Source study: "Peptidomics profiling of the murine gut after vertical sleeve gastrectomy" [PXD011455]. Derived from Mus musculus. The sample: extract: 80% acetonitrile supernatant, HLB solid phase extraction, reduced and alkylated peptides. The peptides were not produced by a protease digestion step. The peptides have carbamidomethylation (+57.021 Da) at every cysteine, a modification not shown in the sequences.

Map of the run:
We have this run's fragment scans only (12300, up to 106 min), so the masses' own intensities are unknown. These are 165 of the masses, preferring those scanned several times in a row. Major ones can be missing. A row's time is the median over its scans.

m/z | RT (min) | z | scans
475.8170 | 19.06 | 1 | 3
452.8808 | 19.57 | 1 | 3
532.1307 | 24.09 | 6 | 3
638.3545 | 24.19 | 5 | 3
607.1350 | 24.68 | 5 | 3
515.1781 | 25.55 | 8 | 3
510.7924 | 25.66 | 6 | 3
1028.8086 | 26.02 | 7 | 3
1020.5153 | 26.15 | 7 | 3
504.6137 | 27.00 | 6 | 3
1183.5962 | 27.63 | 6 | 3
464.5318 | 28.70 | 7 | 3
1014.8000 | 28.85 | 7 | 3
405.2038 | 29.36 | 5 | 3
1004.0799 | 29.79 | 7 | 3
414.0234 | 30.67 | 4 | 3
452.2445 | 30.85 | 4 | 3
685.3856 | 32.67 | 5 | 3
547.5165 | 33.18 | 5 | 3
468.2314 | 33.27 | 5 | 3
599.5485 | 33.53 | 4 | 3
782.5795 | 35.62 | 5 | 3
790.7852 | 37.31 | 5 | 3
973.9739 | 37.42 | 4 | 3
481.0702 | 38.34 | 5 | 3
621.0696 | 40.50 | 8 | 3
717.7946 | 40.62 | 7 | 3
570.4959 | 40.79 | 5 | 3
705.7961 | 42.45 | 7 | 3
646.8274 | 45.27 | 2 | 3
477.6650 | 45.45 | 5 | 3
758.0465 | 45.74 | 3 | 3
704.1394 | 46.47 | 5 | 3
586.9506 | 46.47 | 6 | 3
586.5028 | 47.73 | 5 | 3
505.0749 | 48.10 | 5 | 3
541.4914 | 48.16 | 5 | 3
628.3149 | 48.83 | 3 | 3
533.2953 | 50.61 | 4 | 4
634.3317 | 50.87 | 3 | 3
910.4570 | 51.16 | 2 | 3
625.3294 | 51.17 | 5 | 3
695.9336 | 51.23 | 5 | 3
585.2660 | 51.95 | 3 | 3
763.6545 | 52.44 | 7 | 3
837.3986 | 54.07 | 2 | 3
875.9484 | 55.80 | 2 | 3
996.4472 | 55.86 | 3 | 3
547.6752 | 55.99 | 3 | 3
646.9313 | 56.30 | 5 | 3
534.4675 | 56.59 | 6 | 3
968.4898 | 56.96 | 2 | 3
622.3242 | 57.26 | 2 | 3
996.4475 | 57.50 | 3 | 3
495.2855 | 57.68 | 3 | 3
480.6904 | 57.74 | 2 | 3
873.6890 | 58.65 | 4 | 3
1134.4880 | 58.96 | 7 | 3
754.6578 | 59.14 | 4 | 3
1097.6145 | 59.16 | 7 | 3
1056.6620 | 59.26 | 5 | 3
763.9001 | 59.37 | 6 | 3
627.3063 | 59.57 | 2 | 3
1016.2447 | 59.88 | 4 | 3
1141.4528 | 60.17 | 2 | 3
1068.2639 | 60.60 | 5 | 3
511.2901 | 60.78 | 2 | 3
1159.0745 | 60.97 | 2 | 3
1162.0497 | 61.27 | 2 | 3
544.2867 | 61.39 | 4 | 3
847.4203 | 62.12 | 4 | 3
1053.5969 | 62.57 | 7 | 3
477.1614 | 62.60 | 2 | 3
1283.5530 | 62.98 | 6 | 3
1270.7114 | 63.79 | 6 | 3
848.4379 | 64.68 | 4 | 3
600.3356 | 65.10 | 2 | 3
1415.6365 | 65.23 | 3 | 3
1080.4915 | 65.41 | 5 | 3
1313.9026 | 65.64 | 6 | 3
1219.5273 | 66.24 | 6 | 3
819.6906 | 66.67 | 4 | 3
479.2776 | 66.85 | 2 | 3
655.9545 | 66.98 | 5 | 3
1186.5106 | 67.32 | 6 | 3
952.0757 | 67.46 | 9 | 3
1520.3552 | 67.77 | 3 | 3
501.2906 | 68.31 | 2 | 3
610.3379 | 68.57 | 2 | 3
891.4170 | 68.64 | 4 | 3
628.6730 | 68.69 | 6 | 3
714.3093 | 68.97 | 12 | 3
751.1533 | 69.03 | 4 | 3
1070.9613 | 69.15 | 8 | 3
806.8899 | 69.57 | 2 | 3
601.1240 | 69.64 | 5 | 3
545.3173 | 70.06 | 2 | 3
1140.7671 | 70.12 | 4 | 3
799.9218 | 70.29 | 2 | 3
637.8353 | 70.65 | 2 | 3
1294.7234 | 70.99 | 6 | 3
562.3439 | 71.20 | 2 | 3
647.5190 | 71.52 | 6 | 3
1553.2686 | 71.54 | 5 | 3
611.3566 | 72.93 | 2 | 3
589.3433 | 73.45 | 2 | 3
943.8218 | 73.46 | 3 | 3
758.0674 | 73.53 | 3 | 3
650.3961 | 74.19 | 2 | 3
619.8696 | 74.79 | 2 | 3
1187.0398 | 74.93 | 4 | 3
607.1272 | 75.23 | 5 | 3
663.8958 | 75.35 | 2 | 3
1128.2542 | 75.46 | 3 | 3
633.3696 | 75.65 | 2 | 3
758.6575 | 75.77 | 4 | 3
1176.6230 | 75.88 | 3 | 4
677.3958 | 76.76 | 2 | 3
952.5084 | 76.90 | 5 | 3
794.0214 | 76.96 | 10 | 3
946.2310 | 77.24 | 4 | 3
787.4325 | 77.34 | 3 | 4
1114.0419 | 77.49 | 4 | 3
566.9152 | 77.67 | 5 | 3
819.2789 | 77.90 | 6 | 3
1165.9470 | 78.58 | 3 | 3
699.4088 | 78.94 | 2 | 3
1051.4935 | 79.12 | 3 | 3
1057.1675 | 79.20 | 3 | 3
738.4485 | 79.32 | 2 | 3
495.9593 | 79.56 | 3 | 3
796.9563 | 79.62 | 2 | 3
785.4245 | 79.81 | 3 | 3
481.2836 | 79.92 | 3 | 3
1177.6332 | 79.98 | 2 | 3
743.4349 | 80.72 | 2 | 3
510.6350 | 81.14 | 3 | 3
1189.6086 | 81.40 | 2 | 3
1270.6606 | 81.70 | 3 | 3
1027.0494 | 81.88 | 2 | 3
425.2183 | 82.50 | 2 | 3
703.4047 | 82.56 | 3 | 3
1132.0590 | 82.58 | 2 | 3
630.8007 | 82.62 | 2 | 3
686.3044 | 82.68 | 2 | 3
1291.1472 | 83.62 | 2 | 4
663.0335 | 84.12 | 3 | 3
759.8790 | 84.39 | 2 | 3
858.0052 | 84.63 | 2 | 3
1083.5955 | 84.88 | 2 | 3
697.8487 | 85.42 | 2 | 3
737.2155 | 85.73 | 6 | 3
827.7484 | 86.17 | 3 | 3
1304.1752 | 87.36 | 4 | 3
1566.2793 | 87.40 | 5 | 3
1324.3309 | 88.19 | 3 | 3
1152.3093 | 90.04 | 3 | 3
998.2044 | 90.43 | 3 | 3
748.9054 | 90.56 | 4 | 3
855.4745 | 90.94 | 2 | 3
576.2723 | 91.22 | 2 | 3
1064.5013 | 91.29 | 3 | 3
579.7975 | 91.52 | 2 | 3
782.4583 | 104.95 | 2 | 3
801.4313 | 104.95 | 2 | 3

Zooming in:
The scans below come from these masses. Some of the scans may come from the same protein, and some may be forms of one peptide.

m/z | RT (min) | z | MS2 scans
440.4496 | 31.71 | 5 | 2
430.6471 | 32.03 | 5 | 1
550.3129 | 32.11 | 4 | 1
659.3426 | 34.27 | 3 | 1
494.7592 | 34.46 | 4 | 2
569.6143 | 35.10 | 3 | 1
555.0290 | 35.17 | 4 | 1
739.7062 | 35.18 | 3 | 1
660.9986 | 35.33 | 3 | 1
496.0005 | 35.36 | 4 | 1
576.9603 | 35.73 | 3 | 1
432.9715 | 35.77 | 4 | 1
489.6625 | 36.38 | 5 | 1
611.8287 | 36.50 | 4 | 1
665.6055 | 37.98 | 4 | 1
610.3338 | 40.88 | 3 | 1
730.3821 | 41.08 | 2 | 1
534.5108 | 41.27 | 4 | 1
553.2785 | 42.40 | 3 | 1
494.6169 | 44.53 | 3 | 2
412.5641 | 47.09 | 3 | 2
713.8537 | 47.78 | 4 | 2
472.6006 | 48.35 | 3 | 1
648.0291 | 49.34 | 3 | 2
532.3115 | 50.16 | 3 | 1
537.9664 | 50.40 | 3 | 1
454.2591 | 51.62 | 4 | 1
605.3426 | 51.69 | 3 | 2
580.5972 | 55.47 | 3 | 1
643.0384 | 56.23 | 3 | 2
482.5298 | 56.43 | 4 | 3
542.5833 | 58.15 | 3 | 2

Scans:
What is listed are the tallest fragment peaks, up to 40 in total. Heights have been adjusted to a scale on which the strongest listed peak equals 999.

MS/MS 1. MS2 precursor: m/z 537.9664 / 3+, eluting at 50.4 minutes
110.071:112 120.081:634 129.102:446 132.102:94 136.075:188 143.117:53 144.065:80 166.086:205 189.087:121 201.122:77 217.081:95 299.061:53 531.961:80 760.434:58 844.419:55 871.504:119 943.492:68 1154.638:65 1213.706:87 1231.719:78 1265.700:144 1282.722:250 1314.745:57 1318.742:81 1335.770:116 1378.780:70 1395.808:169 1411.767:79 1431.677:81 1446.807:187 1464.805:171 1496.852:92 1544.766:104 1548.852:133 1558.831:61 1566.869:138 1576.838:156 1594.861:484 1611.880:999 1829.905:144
Fragment annotation: {"166.086": "y1", "1154.638": "y9", "1282.722": "y10", "1395.808": "y11", "1496.852": "y12", "217.081": "b2", "1231.719": "b10", "1318.742": "b11", "1446.807": "b12", "1265.700": "y10-NH3", "1378.780": "y11-NH3", "1213.706": "b10-H2O", "189.087": "a2", "531.961": "p-H2O^3+", "1611.880": "p", "120.081": "immonium F", "136.075": "immonium Y"}
Top hit: DTIKNLVRKYSQF
Est. probability: 0.99
From: Endoplasmin (Hsp90b1, P08113)

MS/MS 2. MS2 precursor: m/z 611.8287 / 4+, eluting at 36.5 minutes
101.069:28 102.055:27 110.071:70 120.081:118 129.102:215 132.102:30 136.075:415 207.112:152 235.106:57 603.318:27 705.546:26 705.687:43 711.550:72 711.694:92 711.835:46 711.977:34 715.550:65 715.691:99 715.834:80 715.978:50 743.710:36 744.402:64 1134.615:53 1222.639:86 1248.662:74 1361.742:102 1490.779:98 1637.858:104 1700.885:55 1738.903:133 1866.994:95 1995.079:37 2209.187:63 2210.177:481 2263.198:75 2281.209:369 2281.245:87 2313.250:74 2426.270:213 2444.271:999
Fragment annotation: {"744.402": "y6", "1134.615": "y9", "1248.662": "y10", "1361.742": "y11", "1490.779": "y12", "1637.858": "y13", "1738.903": "y14", "1866.994": "y15", "1995.079": "y16", "2210.177": "y18", "2281.209": "y19", "235.106": "b2", "1700.885": "b14", "2263.198": "y19-H2O", "207.112": "a2", "1222.639": "p^2+", "2444.271": "p", "101.069": "immonium Q", "102.055": "immonium E", "110.071": "immonium H", "120.081": "immonium F", "136.075": "immonium Y"}
Top hit: YASQKKTFEINPRHPLIRDM
Est. probability: 0.99
From: Endoplasmin (Hsp90b1, P08113)

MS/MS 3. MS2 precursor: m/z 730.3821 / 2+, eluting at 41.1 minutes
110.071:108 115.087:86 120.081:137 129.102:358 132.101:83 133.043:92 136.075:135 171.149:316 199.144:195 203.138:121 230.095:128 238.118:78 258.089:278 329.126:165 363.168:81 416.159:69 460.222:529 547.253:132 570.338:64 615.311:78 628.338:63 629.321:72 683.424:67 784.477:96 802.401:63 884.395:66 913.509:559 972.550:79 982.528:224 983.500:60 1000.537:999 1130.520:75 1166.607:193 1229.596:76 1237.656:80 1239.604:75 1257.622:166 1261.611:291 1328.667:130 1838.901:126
Fragment annotation: {"132.101": "y1", "203.138": "y2", "363.168": "y3", "460.222": "y4", "547.253": "y5", "1261.611": "y11", "199.144": "b2", "570.338": "b5", "683.424": "b6", "913.509": "b8", "1000.537": "b9", "1257.622": "b11", "629.321": "b11^2+", "1328.667": "b12", "982.528": "b9-H2O", "1239.604": "b11-H2O", "171.149": "a2", "972.550": "a9", "230.095": "PC-CO internal", "258.089": "PC internal", "329.126": "PCA internal", "416.159": "SPCA internal", "133.043": "immonium C(cam)"}
Top hit: VVSQRLTESPCAL
Est. probability: 0.99
From: Endoplasmin (Hsp90b1, P08113)

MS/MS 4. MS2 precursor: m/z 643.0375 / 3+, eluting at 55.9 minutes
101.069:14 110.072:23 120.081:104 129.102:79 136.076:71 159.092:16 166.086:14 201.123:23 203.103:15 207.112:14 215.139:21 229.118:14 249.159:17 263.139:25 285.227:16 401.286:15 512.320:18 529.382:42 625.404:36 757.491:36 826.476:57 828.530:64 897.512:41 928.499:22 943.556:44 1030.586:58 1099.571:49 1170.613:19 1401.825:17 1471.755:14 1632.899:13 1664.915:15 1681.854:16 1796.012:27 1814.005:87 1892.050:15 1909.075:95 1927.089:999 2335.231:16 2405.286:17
Fragment annotation: {"401.286": "y3", "529.382": "y4", "757.491": "y6", "828.530": "y7", "943.556": "y8", "1030.586": "y9", "1814.005": "y16", "512.320": "b4", "625.404": "b5", "826.476": "b7", "897.512": "b8", "1099.571": "b10", "1170.613": "b11", "1796.012": "b16", "1927.089": "p"}
Top hit: LRELISNASDALDKIRL
Est. probability: 0.99
From: Endoplasmin (Hsp90b1, P08113)

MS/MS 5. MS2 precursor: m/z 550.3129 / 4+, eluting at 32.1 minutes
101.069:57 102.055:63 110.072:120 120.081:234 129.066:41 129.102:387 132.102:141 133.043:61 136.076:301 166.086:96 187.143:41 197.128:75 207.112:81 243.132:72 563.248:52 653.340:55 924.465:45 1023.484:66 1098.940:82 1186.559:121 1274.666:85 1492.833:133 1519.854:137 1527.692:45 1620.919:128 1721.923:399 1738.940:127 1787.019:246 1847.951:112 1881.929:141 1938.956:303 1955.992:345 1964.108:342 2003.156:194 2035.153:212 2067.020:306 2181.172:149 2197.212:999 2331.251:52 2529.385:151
Against scan 2, the neutral mass is about 246.06 Da lighter. Shifted by that mass: scan 2's y14 to 1492.833 (y12 here), y15 to 1620.919 (y13 here), y18 to 1964.108 (y16 here), y19 to 2035.153 (y17 here).
Fragment annotation: {"1492.833": "y12", "1620.919": "y13", "1964.108": "y16", "2035.153": "y17", "207.112": "a2", "102.055": "immonium E", "110.072": "immonium H", "120.081": "immonium F", "136.076": "immonium Y"}
Top hit: YASQKKTFEINPRHPLIR
Est. probability: 0.60
From: Endoplasmin (Hsp90b1, P08113), if the peptide is right

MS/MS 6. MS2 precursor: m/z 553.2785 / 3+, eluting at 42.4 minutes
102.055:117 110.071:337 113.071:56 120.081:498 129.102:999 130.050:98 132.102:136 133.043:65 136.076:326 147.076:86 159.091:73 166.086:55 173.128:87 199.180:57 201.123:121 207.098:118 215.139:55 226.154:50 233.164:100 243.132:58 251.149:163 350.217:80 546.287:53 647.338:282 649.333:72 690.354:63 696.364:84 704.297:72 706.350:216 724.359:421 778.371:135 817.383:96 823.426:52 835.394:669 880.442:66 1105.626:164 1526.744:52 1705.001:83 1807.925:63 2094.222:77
Fragment annotation: {"132.102": "y1", "546.287": "y4", "647.338": "y5", "778.371": "y6", "835.394": "y7", "251.149": "b2", "350.217": "b3", "724.359": "b7", "823.426": "b8", "880.442": "b9", "243.132": "y2-H2O", "817.383": "y7-H2O", "649.333": "b6-H2O", "706.350": "b7-H2O", "696.364": "a7", "173.128": "VT-CO internal", "201.123": "VT internal", "102.055": "immonium E", "110.071": "immonium H"}
Top hit: LHVTDTGVGMTREEL
Est. probability: 0.99
From: Endoplasmin (Hsp90b1, P08113)

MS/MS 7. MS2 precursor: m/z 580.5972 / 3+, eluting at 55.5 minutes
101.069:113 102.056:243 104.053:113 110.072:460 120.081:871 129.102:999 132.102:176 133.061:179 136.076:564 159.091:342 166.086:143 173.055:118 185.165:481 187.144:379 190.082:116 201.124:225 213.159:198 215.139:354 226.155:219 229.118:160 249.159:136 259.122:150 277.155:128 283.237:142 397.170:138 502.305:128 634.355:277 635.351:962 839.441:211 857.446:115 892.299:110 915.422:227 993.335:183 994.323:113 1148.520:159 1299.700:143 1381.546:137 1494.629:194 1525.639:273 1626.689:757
Fragment annotation: {"133.061": "y1", "634.355": "y5", "1148.520": "y9", "1525.639": "y12", "1626.689": "y13", "215.139": "b2", "1494.629": "b12", "229.118": "y2-NH3", "187.144": "a2", "226.155": "PK internal", "249.159": "YL-CO internal", "277.155": "YL internal", "104.053": "immonium M", "110.072": "immonium H", "120.081": "immonium F", "136.076": "immonium Y"}
Top hit: ITDDFHDMMPKYLN
Est. probability: 0.90
From: Endoplasmin (Hsp90b1, P08113)

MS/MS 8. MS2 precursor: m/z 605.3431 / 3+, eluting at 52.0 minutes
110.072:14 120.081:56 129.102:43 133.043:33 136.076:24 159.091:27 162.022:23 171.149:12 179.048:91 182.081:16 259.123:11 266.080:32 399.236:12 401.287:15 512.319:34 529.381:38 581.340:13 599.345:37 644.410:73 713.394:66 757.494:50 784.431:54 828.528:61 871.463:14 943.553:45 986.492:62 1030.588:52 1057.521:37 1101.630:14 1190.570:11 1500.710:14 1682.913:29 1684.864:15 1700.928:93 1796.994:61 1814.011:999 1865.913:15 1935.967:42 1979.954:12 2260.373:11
Relative to scan 4, the neutral mass is about 113.08 Da lighter. The peaks in common include that scan's y3, y4, y6, y7, y8 and y9. Shifted by that mass: that scan's b4 to 399.236 (b3 here), b5 to 512.319 (b4 here), b7 to 713.394 (b6 here), b8 to 784.431 (b7 here), b10 to 986.492 (b9 here).
Fragment annotation: {"401.287": "y3", "529.381": "y4", "644.410": "y5", "757.494": "y6", "828.528": "y7", "943.553": "y8", "1030.588": "y9", "1101.630": "y10", "399.236": "b3", "512.319": "b4", "599.345": "b5", "713.394": "b6", "784.431": "b7", "871.463": "b8", "986.492": "b9", "1057.521": "b10", "1682.913": "b15", "581.340": "b5-H2O", "1814.011": "p"}
Top hit: RELISNASDALDKIRL
Est. probability: 0.99
From: Endoplasmin (Hsp90b1, P08113)

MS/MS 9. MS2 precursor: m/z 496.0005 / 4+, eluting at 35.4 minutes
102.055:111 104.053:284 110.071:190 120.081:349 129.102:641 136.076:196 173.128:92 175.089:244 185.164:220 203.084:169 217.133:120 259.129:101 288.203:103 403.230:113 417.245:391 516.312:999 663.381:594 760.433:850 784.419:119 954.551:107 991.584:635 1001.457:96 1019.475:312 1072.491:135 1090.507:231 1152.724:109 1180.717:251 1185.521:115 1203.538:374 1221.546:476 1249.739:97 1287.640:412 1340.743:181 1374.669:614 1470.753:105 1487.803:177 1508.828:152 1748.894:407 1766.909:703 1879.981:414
Fragment annotation: {"288.203": "y2", "417.245": "y3", "516.312": "y4", "663.381": "y5", "760.433": "y6", "203.084": "b2", "1221.546": "b12", "1203.538": "b12-H2O", "175.089": "a2", "102.055": "immonium E", "104.053": "immonium M", "120.081": "immonium F"}
Top hit: MAGSSRKEAESSPFVERL
Est. probability: 0.90
From: Endoplasmin (Hsp90b1, P08113)

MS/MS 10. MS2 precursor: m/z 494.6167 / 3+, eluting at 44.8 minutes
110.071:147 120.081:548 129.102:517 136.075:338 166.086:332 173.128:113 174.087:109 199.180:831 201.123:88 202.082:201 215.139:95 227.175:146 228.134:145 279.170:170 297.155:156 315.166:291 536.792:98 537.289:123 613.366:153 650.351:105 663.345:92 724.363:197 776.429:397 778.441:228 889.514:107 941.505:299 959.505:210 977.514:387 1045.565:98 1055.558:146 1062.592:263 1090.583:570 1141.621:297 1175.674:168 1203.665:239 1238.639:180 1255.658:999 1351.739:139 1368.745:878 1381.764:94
Fragment annotation: {"166.086": "y1", "279.170": "y2", "650.351": "y5", "778.441": "y6", "941.505": "y7", "1141.621": "y9", "1255.658": "y10", "1368.745": "y11", "227.175": "b2", "1203.665": "b10", "1238.639": "y10-NH3", "1351.739": "y11-NH3", "199.180": "a2", "1175.674": "a10", "173.128": "SL-CO internal", "174.087": "NS-CO internal", "201.123": "SL internal", "202.082": "NS internal", "228.134": "IN internal", "297.155": "INS-H2O internal", "315.166": "INS internal", "120.081": "immonium F", "136.075": "immonium Y"}
Top hit: IINSLYKNKEIF
Est. probability: 0.99
From: Endoplasmin (Hsp90b1, P08113)

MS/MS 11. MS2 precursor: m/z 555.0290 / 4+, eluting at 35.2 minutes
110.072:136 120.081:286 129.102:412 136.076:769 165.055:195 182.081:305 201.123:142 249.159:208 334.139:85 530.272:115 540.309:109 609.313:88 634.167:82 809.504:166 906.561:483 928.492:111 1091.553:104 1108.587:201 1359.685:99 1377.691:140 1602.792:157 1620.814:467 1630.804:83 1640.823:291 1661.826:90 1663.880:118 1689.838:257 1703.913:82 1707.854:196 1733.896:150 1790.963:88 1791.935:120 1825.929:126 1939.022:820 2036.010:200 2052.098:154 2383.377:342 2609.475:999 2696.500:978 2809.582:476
Fragment annotation: {"182.081": "y1", "530.272": "b4", "928.492": "b8", "1091.553": "b9", "1377.691": "b12", "1620.814": "b14", "1733.896": "b15", "2036.010": "b18", "1359.685": "b12-H2O", "1602.792": "b14-H2O", "136.076": "immonium Y"}
Top hit: ERIMKAQAYQTGKDISTNY
Est. probability: 0.90
From: Endoplasmin (Hsp90b1, P08113)

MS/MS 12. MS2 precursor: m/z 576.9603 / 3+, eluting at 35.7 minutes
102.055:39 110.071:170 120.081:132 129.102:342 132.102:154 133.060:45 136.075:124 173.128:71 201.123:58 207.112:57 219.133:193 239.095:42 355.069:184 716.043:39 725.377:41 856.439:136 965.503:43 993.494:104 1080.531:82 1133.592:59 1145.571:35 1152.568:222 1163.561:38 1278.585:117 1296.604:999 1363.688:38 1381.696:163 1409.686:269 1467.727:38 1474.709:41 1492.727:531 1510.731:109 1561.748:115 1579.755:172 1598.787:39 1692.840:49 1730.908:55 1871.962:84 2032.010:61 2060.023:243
Fragment annotation: {"132.102": "y1", "219.133": "y2", "856.439": "b7", "993.494": "b8", "1080.531": "b9", "1296.604": "b11", "1409.686": "b12", "1510.731": "b13", "201.123": "y2-H2O", "1163.561": "b10-H2O", "1278.585": "b11-H2O", "1492.727": "b13-H2O", "1579.755": "b14-H2O", "965.503": "a8", "1381.696": "a12", "110.071": "immonium H", "120.081": "immonium F"}
Top hit: LRFQSSHHSTDITSL
Est. probability: 0.99
From: Endoplasmin (Hsp90b1, P08113)

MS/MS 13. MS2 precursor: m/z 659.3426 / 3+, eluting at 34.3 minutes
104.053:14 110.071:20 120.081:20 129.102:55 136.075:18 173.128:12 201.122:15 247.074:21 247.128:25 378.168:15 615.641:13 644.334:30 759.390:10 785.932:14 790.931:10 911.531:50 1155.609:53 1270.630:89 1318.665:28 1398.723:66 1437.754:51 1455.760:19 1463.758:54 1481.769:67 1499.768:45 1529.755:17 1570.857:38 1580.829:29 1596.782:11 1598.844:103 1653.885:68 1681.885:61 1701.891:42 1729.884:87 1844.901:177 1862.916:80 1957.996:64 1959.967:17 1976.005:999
Fragment annotation: {"247.128": "y2", "378.168": "y3", "1862.916": "y15", "911.531": "b7", "1155.609": "b9", "1270.630": "b10", "1398.723": "b11", "1499.768": "b12", "1598.844": "b13", "1729.884": "b14", "1844.901": "b15", "1481.769": "b12-H2O", "1580.829": "b13-H2O", "790.931": "b13-H2O^2+", "1701.891": "a14", "1976.005": "p", "104.053": "immonium M"}
Top hit: LRRIKEDEDDKTVMDL
Est. probability: 0.99
From: Endoplasmin (Hsp90b1, P08113)

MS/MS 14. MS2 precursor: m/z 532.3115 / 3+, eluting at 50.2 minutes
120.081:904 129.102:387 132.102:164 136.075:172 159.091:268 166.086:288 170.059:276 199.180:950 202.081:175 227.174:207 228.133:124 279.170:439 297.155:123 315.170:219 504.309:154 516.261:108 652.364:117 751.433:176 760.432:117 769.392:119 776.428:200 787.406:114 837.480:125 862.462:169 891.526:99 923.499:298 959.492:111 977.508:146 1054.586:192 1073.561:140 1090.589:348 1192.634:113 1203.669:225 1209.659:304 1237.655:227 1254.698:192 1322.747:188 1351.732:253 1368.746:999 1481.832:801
Compared with scan 10, the neutral mass is about 113.08 Da heavier. The peaks in common include that scan's b2 and b10. Moved by the same mass: scan 10's y1 to 279.170 (y2 here), y6 to 891.526 (y7 here), y7 to 1054.586 (y8 here), y9 to 1254.698 (y10 here), y10 to 1368.746 (y11 here).
Fragment annotation: {"132.102": "y1", "279.170": "y2", "891.526": "y7", "1054.586": "y8", "1254.698": "y10", "1368.746": "y11", "1481.832": "y12", "227.174": "b2", "1203.669": "b10", "1351.732": "y11-NH3", "199.180": "a2", "202.081": "NS internal", "228.133": "IN internal", "120.081": "immonium F", "136.075": "immonium Y"}
Top hit: IINSLYKNKEIFL
Est. probability: 0.99
From: Endoplasmin (Hsp90b1, P08113)

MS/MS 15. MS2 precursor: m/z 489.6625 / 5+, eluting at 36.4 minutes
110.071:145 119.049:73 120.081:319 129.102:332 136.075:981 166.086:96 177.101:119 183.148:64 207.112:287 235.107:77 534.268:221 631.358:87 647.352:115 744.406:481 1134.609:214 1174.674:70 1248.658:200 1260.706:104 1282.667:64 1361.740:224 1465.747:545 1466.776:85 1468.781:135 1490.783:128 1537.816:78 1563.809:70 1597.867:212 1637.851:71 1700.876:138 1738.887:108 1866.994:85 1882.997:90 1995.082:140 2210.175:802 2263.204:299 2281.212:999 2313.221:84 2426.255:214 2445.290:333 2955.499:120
The same neutral mass as scan 2, at another charge and at about the same time. Recurring here: scan 2's y11, y12, y13, y14, y15, y16, y18 and y19.
Fragment annotation: {"534.268": "y4", "647.352": "y5", "744.406": "y6", "1134.609": "y9", "1248.658": "y10", "1361.740": "y11", "1490.783": "y12", "1637.851": "y13", "1738.887": "y14", "1866.994": "y15", "1995.082": "y16", "2210.175": "y18", "2281.212": "y19", "235.107": "b2", "1563.809": "b13", "1700.876": "b14", "2263.204": "y19-H2O", "207.112": "a2", "110.071": "immonium H", "120.081": "immonium F", "136.075": "immonium Y"}
Top hit: YASQKKTFEINPRHPLIRDM
Est. probability: 0.99
From: Endoplasmin (Hsp90b1, P08113)

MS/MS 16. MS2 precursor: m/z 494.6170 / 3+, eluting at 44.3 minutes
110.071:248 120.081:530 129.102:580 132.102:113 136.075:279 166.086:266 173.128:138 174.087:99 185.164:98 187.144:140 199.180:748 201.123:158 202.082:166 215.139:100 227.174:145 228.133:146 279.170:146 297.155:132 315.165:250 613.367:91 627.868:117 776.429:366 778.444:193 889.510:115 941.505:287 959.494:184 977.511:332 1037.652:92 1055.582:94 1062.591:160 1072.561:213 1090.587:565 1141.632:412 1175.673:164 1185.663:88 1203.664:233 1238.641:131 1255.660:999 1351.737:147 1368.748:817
The same precursor as scan 10. Recurring here: that scan's b10, y1, y2, y6, y7, y9, y10 and y11.
Fragment annotation: {"166.086": "y1", "279.170": "y2", "778.444": "y6", "941.505": "y7", "1141.632": "y9", "1255.660": "y10", "1368.748": "y11", "227.174": "b2", "1203.664": "b10", "1238.641": "y10-NH3", "1351.737": "y11-NH3", "1185.663": "b10-H2O", "199.180": "a2", "1175.673": "a10", "173.128": "SL-CO internal", "174.087": "NS-CO internal", "201.123": "SL internal", "202.082": "NS internal", "228.133": "IN internal", "297.155": "INS-H2O internal", "315.165": "INS internal", "120.081": "immonium F", "136.075": "immonium Y"}
Top hit: IINSLYKNKEIF
Est. probability: 0.99
From: Endoplasmin (Hsp90b1, P08113)

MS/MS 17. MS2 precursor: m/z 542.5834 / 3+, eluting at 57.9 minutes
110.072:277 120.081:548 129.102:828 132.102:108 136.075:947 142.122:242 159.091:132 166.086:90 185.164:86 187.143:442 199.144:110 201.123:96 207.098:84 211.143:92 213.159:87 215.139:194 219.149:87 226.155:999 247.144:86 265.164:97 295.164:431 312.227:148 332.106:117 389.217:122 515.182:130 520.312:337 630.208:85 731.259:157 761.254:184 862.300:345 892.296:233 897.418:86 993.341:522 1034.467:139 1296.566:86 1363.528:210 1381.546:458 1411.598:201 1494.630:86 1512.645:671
Against scan 7, this peptide measures about 114.04 Da lighter. Shared peaks include scan 7's b2 and b12. Moved by the same mass: scan 7's y5 to 520.312 (y4 here), y9 to 1034.467 (y8 here), y12 to 1411.598 (y11 here), y13 to 1512.645 (y12 here).
Fragment annotation: {"132.102": "y1", "295.164": "y2", "520.312": "y4", "897.418": "y7", "1034.467": "y8", "1296.566": "y10", "1411.598": "y11", "1512.645": "y12", "215.139": "b2", "1494.630": "b12", "187.143": "a2", "226.155": "PK internal", "332.106": "TDD internal", "389.217": "PKY internal", "110.072": "immonium H", "120.081": "immonium F", "136.075": "immonium Y"}
Top hit: ITDDFHDMMPKYL
Est. probability: 0.99
From: Endoplasmin (Hsp90b1, P08113)

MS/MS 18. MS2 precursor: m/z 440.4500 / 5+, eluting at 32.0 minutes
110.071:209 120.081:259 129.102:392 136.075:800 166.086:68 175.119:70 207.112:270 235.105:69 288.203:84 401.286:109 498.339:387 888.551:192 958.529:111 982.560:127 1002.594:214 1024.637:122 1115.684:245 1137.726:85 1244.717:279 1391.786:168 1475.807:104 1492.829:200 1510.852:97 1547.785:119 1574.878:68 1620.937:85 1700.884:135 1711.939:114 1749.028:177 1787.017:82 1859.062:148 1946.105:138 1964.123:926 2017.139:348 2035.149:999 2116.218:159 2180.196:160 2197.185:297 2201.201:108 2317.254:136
Compared with scan 15, this peptide measures about 246.06 Da lighter. Recurring here: scan 15's b2 and b14. Shifted by that mass: that scan's y4 to 288.203 (y2 here), y5 to 401.286 (y3 here), y6 to 498.339 (y4 here), y9 to 888.551 (y7 here), y10 to 1002.594 (y8 here).
Fragment annotation: {"175.119": "y1", "288.203": "y2", "401.286": "y3", "498.339": "y4", "888.551": "y7", "1002.594": "y8", "1115.684": "y9", "1244.717": "y10", "1391.786": "y11", "1492.829": "y12", "1620.937": "y13", "1749.028": "y14", "1964.123": "y16", "982.560": "y16^2+", "2035.149": "y17", "235.105": "b2", "1700.884": "b14", "1475.807": "y12-NH3", "1859.062": "y15-H2O", "1946.105": "y16-H2O", "2017.139": "y17-H2O", "207.112": "a2", "110.071": "immonium H", "120.081": "immonium F", "136.075": "immonium Y"}
Top hit: YASQKKTFEINPRHPLIR
Est. probability: 0.99
From: Endoplasmin (Hsp90b1, P08113)

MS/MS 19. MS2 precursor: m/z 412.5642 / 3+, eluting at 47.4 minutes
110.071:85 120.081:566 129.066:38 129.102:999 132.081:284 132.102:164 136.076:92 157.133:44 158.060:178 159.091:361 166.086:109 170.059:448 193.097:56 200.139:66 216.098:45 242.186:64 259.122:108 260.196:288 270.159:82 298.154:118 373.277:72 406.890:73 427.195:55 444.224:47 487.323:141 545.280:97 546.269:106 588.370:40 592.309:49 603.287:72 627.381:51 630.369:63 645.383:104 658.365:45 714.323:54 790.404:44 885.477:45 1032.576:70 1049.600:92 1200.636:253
Fragment annotation: {"132.102": "y1", "260.196": "y2", "373.277": "y3", "487.323": "y4", "588.370": "y5", "1049.600": "y9", "444.224": "b3", "242.186": "y2-H2O", "627.381": "y6-H2O", "1032.576": "y9-NH3", "298.154": "b2-NH3", "427.195": "b3-NH3", "406.890": "p-NH3^3+", "120.081": "immonium F", "159.091": "immonium W"}
Top hit: WKEFGTNIKL
Est. probability: 0.99
From: Endoplasmin (Hsp90b1, P08113)

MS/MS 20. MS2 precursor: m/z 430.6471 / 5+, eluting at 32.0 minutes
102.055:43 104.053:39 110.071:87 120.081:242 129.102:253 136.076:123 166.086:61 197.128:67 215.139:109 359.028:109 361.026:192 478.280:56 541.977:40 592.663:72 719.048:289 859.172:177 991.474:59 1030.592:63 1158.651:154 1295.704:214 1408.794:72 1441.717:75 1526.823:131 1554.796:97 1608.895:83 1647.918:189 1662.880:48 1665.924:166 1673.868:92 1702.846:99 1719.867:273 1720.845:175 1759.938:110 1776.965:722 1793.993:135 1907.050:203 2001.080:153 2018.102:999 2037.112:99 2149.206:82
Fragment annotation: {"1030.592": "y8", "1158.651": "y9", "1295.704": "y10", "1408.794": "y11", "1665.924": "y13", "1793.993": "y14", "1907.050": "y15", "1662.880": "b13", "2018.102": "b16", "1647.918": "y13-H2O", "1776.965": "y14-NH3", "2001.080": "b16-NH3", "215.139": "a2", "2149.206": "p", "102.055": "immonium E", "110.071": "immonium H"}
Top hit: IELQEKLHQNICRKRAL
Est. probability: 0.99
From: Phenylalanine--tRNA ligase beta subunit (Farsb, Q9WUA2)

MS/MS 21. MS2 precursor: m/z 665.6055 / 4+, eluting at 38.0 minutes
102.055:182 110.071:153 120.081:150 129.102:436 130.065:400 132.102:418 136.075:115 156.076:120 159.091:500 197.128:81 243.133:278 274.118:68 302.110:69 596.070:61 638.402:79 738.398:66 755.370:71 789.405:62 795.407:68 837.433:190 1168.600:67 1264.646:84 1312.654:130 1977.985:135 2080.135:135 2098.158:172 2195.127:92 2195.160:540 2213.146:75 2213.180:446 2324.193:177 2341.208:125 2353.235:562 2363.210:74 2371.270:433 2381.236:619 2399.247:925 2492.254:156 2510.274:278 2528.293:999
Fragment annotation: {"132.102": "y1", "2098.158": "b17", "2213.180": "b18", "738.398": "b18^3+", "2399.247": "b19", "2528.293": "b20", "1264.646": "b20^2+", "243.133": "y2-H2O", "2080.135": "b17-H2O", "2195.160": "b18-H2O", "2381.236": "b19-H2O", "2510.274": "b20-H2O", "102.055": "a1", "2371.270": "a19", "159.091": "immonium W"}
Top hit: EEEEKKPKTKKVEKTVWDWEL
Est. probability: 0.60
From: Endoplasmin (Hsp90b1, P08113), if the peptide is right

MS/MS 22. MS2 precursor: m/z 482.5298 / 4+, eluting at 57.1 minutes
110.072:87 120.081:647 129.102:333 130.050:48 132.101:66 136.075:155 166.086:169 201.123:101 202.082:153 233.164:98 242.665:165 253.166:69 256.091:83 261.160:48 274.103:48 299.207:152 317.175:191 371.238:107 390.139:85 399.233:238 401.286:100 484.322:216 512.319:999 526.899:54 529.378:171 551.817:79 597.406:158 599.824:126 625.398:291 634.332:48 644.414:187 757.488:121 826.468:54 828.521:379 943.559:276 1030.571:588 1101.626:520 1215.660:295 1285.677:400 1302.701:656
The same neutral mass as scan 4, in a different charge state. The peaks in common include scan 4's b5, b7, y3, y4, y6, y7, y8 and y9.
Fragment annotation: {"132.101": "y1", "401.286": "y3", "529.378": "y4", "644.414": "y5", "757.488": "y6", "253.166": "y6^3+", "828.521": "y7", "943.559": "y8", "1030.571": "y9", "1101.626": "y10", "1215.660": "y11", "1302.701": "y12", "399.233": "b3", "512.319": "b4", "625.398": "b5", "826.468": "b7", "599.824": "y11-NH3^2+", "1285.677": "y12-NH3", "371.238": "a3", "484.322": "a4", "597.406": "a5", "201.123": "IS internal", "202.082": "SN internal", "256.091": "ASD-H2O internal", "274.103": "ASD internal"}
Top hit: LRELISNASDALDKIRL
Est. probability: 0.99
From: Endoplasmin (Hsp90b1, P08113)

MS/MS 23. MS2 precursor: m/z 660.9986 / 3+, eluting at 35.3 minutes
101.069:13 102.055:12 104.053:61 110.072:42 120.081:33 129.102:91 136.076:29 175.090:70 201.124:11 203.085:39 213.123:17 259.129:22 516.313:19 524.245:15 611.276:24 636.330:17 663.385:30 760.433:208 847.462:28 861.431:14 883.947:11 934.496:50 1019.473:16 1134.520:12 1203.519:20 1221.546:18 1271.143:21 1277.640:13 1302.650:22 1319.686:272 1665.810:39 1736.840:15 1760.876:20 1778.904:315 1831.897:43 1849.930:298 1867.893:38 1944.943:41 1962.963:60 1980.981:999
The same neutral mass as scan 9, in a different charge state and at about the same time. The peaks in common include scan 9's b2, b12, y4, y5 and y6.
Fragment annotation: {"516.313": "y4", "663.385": "y5", "760.433": "y6", "847.462": "y7", "934.496": "y8", "861.431": "y15^2+", "1778.904": "y16", "1849.930": "y17", "203.085": "b2", "524.245": "b10^2+", "1134.520": "b11", "1221.546": "b12", "611.276": "b12^2+", "1760.876": "y16-H2O", "1831.897": "b17-H2O", "175.090": "a2", "1980.981": "p", "102.055": "immonium E", "104.053": "immonium M", "120.081": "immonium F"}
Top hit: MAGSSRKEAESSPFVERL
Est. probability: 0.90
From: Endoplasmin (Hsp90b1, P08113)

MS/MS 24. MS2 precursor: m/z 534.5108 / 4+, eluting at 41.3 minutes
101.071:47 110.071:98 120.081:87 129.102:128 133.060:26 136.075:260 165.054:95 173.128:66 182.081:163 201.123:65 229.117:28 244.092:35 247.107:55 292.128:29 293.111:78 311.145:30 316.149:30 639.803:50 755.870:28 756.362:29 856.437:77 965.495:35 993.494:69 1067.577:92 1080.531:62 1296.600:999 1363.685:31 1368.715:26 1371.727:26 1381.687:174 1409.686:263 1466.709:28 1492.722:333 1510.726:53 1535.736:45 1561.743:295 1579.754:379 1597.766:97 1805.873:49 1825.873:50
Against scan 12, the neutral mass is about 406.16 Da heavier. Shared peaks include scan 12's b7, b8, b9, b11, b12 and b13.
Fragment annotation: {"182.081": "y1", "856.437": "b7", "993.494": "b8", "1080.531": "b9", "1296.600": "b11", "1409.686": "b12", "1510.726": "b13", "755.870": "b13^2+", "1597.766": "b14", "1825.873": "b16", "292.128": "y2-H2O", "293.111": "y2-NH3", "639.803": "b11-H2O^2+", "1492.722": "b13-H2O", "1579.754": "b14-H2O", "965.495": "a8", "1381.687": "a12", "173.128": "SL-CO internal", "201.123": "SL internal", "229.117": "DI internal", "244.092": "DQ internal", "316.149": "SLD internal", "101.071": "immonium Q", "110.071": "immonium H", "120.081": "immonium F", "136.075": "immonium Y"}
Top hit: LRFQSSHHSTDITSLDQY
Est. probability: 0.99
From: Endoplasmin (Hsp90b1, P08113)

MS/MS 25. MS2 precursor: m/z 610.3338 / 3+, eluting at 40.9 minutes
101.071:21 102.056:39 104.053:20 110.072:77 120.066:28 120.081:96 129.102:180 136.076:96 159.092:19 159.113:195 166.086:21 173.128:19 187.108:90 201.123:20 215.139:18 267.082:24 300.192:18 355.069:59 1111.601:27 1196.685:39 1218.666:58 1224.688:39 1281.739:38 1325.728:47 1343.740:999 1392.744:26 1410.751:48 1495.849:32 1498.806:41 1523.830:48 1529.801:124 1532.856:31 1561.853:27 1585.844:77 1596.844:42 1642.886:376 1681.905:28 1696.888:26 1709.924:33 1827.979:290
Fragment annotation: {"120.066": "y1", "1343.740": "y13", "1529.801": "y15", "1642.886": "y16", "187.108": "b2", "300.192": "b3", "1596.844": "b16", "1709.924": "b17", "102.056": "y1-H2O", "215.139": "y2-H2O", "1325.728": "y13-H2O", "159.113": "a2"}
Top hit: SVIADPRGNTLGRGTTIT
Est. probability: 0.90
From: Endoplasmin (Hsp90b1, P08113)

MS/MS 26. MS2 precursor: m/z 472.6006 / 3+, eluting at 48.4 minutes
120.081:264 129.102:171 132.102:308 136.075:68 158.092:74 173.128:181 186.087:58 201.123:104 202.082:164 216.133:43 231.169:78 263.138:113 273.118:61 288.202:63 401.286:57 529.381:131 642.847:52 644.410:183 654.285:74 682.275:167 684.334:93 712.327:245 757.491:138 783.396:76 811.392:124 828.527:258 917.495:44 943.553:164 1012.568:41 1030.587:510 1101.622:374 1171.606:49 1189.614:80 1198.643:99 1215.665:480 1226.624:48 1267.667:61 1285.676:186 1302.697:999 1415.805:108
Relative to scan 8, the neutral mass is about 398.23 Da lighter. Recurring here: that scan's y3, y4, y5, y6, y7, y8, y9 and y10. Shifted by that mass: that scan's b5 to 201.123 (b2 here).
Fragment annotation: {"132.102": "y1", "288.202": "y2", "401.286": "y3", "529.381": "y4", "644.410": "y5", "757.491": "y6", "828.527": "y7", "943.553": "y8", "1030.587": "y9", "1101.622": "y10", "1215.665": "y11", "1302.697": "y12", "201.123": "b2", "642.847": "b12^2+", "1012.568": "y9-H2O", "1198.643": "y11-NH3", "1285.676": "y12-NH3", "1267.667": "b12-NH3", "173.128": "a2", "158.092": "NA-CO internal", "186.087": "NA internal", "202.082": "SN internal", "273.118": "SNA internal"}
Top hit: ISNASDALDKIRL
Est. probability: 0.99
From: Endoplasmin (Hsp90b1, P08113)

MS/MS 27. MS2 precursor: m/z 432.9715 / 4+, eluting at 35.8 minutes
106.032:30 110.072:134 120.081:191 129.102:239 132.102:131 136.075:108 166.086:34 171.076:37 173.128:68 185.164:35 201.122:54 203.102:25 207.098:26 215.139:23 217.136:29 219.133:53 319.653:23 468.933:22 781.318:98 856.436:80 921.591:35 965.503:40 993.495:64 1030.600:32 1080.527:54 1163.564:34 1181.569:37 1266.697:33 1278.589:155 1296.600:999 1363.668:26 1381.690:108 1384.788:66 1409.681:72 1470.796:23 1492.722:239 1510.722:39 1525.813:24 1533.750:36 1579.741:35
The same neutral mass as scan 12, at another charge and at about the same time. Recurring here: scan 12's b7, b8, b9, b11, b12, b13, y1 and y2.
Fragment annotation: {"132.102": "y1", "219.133": "y2", "856.436": "b7", "993.495": "b8", "1080.527": "b9", "1181.569": "b10", "1296.600": "b11", "1409.681": "b12", "1510.722": "b13", "201.122": "y2-H2O", "1163.564": "b10-H2O", "1278.589": "b11-H2O", "1492.722": "b13-H2O", "1579.741": "b14-H2O", "965.503": "a8", "1381.690": "a12", "215.139": "IT internal", "110.072": "immonium H", "120.081": "immonium F"}
Top hit: LRFQSSHHSTDITSL
Est. probability: 0.99
From: Endoplasmin (Hsp90b1, P08113)

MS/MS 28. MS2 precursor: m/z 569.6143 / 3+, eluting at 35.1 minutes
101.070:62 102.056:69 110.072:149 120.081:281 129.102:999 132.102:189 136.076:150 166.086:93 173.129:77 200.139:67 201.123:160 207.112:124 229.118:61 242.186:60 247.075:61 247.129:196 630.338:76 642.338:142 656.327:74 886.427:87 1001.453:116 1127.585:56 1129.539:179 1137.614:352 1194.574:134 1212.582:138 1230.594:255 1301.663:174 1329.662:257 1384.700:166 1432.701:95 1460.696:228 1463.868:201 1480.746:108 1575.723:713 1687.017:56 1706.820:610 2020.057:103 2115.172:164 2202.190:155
Relative to scan 13, the neutral mass is about 269.18 Da lighter. Recurring here: scan 13's y2. Shifted by that mass: scan 13's b9 to 886.427 (b7 here), b10 to 1001.453 (b8 here), b11 to 1129.539 (b9 here), b12 to 1230.594 (b10 here), b13 to 1329.662 (b11 here).
Fragment annotation: {"132.102": "y1", "247.129": "y2", "886.427": "b7", "1001.453": "b8", "1129.539": "b9", "1230.594": "b10", "1329.662": "b11", "1460.696": "b12", "1575.723": "b13", "229.118": "y2-H2O", "1212.582": "b10-H2O", "656.327": "b11-H2O^2+", "1301.663": "a11", "1432.701": "a12", "1706.820": "p", "102.056": "immonium E"}
Top hit: RIKEDEDDKTVMDL
Est. probability: 0.99
From: Endoplasmin (Hsp90b1, P08113)

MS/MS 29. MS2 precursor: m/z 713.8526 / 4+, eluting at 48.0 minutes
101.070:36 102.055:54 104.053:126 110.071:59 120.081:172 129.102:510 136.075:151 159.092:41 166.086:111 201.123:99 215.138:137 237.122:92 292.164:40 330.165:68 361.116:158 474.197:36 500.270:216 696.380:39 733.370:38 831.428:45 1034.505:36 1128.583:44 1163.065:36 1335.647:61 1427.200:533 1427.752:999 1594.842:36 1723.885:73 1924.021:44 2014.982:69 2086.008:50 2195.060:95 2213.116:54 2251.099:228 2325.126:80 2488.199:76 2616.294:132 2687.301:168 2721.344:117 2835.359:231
Fragment annotation: {"166.086": "y1", "237.122": "y2", "2251.099": "y18", "831.428": "y20^3+", "2721.344": "y22", "361.116": "b3", "474.197": "b4", "1594.842": "b13", "1723.885": "b14", "2325.126": "b19", "1163.065": "b19^2+", "2488.199": "b20", "2616.294": "b21", "2687.301": "b22", "1335.647": "b22-NH3^2+", "101.070": "immonium Q", "102.055": "immonium E", "104.053": "immonium M", "120.081": "immonium F", "136.075": "immonium Y", "159.092": "immonium W"}
Top hit: MNDIKPIWQRPSKEVEEDEYKAF
Est. probability: 0.90
From: Endoplasmin (Hsp90b1, P08113)

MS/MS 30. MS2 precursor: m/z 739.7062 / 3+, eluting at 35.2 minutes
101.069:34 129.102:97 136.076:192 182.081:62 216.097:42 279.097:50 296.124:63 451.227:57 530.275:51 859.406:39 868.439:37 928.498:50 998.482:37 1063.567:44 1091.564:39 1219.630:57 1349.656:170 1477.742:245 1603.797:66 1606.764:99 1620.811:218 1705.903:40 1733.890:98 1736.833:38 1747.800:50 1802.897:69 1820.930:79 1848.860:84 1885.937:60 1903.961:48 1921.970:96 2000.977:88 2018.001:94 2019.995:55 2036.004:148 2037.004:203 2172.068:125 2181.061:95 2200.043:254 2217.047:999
The same neutral mass as scan 11, at another charge and at about the same time. Shared peaks include that scan's b4, b8, b9, b14, b15, b18 and y1.
Fragment annotation: {"182.081": "y1", "296.124": "y2", "998.482": "y9", "530.275": "b4", "928.498": "b8", "1091.564": "b9", "1219.630": "b10", "1620.811": "b14", "1733.890": "b15", "1820.930": "b16", "1921.970": "b17", "2036.004": "b18", "279.097": "y2-NH3", "1603.797": "b14-NH3", "1802.897": "b16-H2O", "1903.961": "b17-H2O", "2018.001": "b18-H2O", "1063.567": "a9", "1705.903": "a15", "136.076": "immonium Y", "2037.004": "b18 13C"}
Top hit: ERIMKAQAYQTGKDISTNY
Est. probability: 0.99
From: Endoplasmin (Hsp90b1, P08113)

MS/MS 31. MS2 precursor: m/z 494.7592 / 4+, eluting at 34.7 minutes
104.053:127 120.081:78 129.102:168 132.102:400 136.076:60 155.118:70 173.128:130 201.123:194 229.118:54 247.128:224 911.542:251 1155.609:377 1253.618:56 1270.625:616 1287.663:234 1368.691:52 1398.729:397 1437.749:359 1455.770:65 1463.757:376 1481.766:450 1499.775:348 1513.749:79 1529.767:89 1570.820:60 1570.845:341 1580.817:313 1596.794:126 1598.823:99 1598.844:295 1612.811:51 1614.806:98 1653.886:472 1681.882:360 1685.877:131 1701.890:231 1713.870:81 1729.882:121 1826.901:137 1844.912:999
The same neutral mass as scan 13, in a different charge state and at about the same time. Shared peaks include scan 13's b9, b10, b11, b12, b13, b14, b15 and y2.
Fragment annotation: {"132.102": "y1", "247.128": "y2", "911.542": "b7", "1155.609": "b9", "1270.625": "b10", "1398.729": "b11", "1499.775": "b12", "1598.844": "b13", "1729.882": "b14", "1844.912": "b15", "229.118": "y2-H2O", "1253.618": "b10-NH3", "1481.766": "b12-H2O", "1826.901": "b15-H2O", "1570.845": "a13", "1701.890": "a14", "173.128": "TV-CO internal", "201.123": "TV internal", "104.053": "immonium M"}
Top hit: LRRIKEDEDDKTVMDL
Est. probability: 0.99
From: Endoplasmin (Hsp90b1, P08113)

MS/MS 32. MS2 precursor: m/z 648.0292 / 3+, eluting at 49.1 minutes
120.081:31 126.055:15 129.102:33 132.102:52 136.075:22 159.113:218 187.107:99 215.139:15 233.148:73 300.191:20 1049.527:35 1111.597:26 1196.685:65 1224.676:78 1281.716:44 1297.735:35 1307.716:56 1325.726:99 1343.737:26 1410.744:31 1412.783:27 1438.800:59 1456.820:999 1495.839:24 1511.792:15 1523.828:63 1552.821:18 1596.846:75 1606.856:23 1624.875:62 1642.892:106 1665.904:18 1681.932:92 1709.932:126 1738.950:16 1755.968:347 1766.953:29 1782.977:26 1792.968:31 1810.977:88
Compared with scan 25, this peptide measures about 113.09 Da heavier. Recurring here: scan 25's b2, b3, b16 and b17. Moved by the same mass: scan 25's y1 to 233.148 (y2 here), y13 to 1456.820 (y14 here), y15 to 1642.892 (y16 here), y16 to 1755.968 (y17 here).
Fragment annotation: {"132.102": "y1", "233.148": "y2", "1456.820": "y14", "1642.892": "y16", "1755.968": "y17", "187.107": "b2", "300.191": "b3", "1596.846": "b16", "1709.932": "b17", "1810.977": "b18", "215.139": "y2-H2O", "1438.800": "y14-H2O", "1624.875": "y16-H2O", "1738.950": "y17-NH3", "1792.968": "b18-H2O", "159.113": "a2", "1681.932": "a17", "1782.977": "a18"}
Top hit: SVIADPRGNTLGRGTTITL
Est. probability: 0.90
From: Endoplasmin (Hsp90b1, P08113)

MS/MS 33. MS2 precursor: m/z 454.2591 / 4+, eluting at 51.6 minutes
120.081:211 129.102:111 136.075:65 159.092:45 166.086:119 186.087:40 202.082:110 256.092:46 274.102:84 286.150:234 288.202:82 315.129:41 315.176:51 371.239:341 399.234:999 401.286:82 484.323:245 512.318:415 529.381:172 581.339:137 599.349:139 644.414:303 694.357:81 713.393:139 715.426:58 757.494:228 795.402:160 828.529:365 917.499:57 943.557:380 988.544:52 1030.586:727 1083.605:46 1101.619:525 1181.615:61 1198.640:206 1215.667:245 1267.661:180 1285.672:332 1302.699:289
Same neutral mass as scan 8, at another charge and at about the same time. The peaks in common include scan 8's y3, y4, y5, y6, y7, y8, y9 and y10.
Fragment annotation: {"288.202": "y2", "401.286": "y3", "529.381": "y4", "644.414": "y5", "757.494": "y6", "828.529": "y7", "943.557": "y8", "1030.586": "y9", "1101.619": "y10", "1215.667": "y11", "1302.699": "y12", "286.150": "b2", "399.234": "b3", "512.318": "b4", "599.349": "b5", "713.393": "b6", "1083.605": "y10-H2O", "1198.640": "y11-NH3", "1285.672": "y12-NH3", "581.339": "b5-H2O", "371.239": "a3", "484.323": "a4", "186.087": "NA internal", "202.082": "SN internal", "256.092": "ASD-H2O internal", "274.102": "ASD internal"}
Top hit: RELISNASDALDKIRL
Est. probability: 0.99
From: Endoplasmin (Hsp90b1, P08113)

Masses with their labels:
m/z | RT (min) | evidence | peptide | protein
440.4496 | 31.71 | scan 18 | YASQKKTFEINPRHPLIR | Hsp90b1
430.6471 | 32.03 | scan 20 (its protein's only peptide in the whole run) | IELQEKLHQNICRKRAL | Farsb (rests on one peptide)
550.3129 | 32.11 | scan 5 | YASQKKTFEINPRHPLIR (uncertain) | Hsp90b1, if the peptide is right
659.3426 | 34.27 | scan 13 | LRRIKEDEDDKTVMDL | Hsp90b1
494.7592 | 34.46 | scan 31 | LRRIKEDEDDKTVMDL | Hsp90b1
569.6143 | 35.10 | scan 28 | RIKEDEDDKTVMDL | Hsp90b1
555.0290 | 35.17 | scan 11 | ERIMKAQAYQTGKDISTNY | Hsp90b1
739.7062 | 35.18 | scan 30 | ERIMKAQAYQTGKDISTNY | Hsp90b1
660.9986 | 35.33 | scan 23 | MAGSSRKEAESSPFVERL | Hsp90b1
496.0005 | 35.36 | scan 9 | MAGSSRKEAESSPFVERL | Hsp90b1
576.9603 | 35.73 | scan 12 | LRFQSSHHSTDITSL | Hsp90b1
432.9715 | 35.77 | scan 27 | LRFQSSHHSTDITSL | Hsp90b1
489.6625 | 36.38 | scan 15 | YASQKKTFEINPRHPLIRDM | Hsp90b1
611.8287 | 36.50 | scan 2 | YASQKKTFEINPRHPLIRDM | Hsp90b1
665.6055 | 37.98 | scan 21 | EEEEKKPKTKKVEKTVWDWEL (uncertain) | Hsp90b1, if the peptide is right
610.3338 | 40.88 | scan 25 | SVIADPRGNTLGRGTTIT | Hsp90b1
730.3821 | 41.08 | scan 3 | VVSQRLTESPCAL | Hsp90b1
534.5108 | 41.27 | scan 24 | LRFQSSHHSTDITSLDQY | Hsp90b1
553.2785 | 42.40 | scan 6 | LHVTDTGVGMTREEL | Hsp90b1
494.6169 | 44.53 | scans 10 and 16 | IINSLYKNKEIF | Hsp90b1
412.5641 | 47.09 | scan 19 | WKEFGTNIKL | Hsp90b1
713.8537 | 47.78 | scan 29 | MNDIKPIWQRPSKEVEEDEYKAF | Hsp90b1
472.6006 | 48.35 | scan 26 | ISNASDALDKIRL | Hsp90b1
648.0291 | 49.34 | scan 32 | SVIADPRGNTLGRGTTITL | Hsp90b1
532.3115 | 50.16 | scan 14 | IINSLYKNKEIFL | Hsp90b1
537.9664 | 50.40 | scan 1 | DTIKNLVRKYSQF | Hsp90b1
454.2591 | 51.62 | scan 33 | RELISNASDALDKIRL | Hsp90b1
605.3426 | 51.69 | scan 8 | RELISNASDALDKIRL | Hsp90b1
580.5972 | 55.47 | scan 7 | ITDDFHDMMPKYLN | Hsp90b1
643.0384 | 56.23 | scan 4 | LRELISNASDALDKIRL | Hsp90b1
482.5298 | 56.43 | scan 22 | LRELISNASDALDKIRL | Hsp90b1
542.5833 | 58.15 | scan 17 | ITDDFHDMMPKYL | Hsp90b1

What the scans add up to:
- Scans 1, 2, 3, 4, 6, 7, 8, 9, 10, 11, 12, 13, 14, 15, 16, 17, 18, 19, 22, 23, 24, 25, 26, 27, 28, 29, 30, 31, 32 and 33: 22 peptides of Endoplasmin (Hsp90b1, P08113). These scans cover residues 89-117, 145-159, 231-249, 262-274, 336-358, 418-431, 485-494, 510-527, 541-558, 635-647 and 659-713 of its 802 residues. Scans 5 and 21 may belong here too.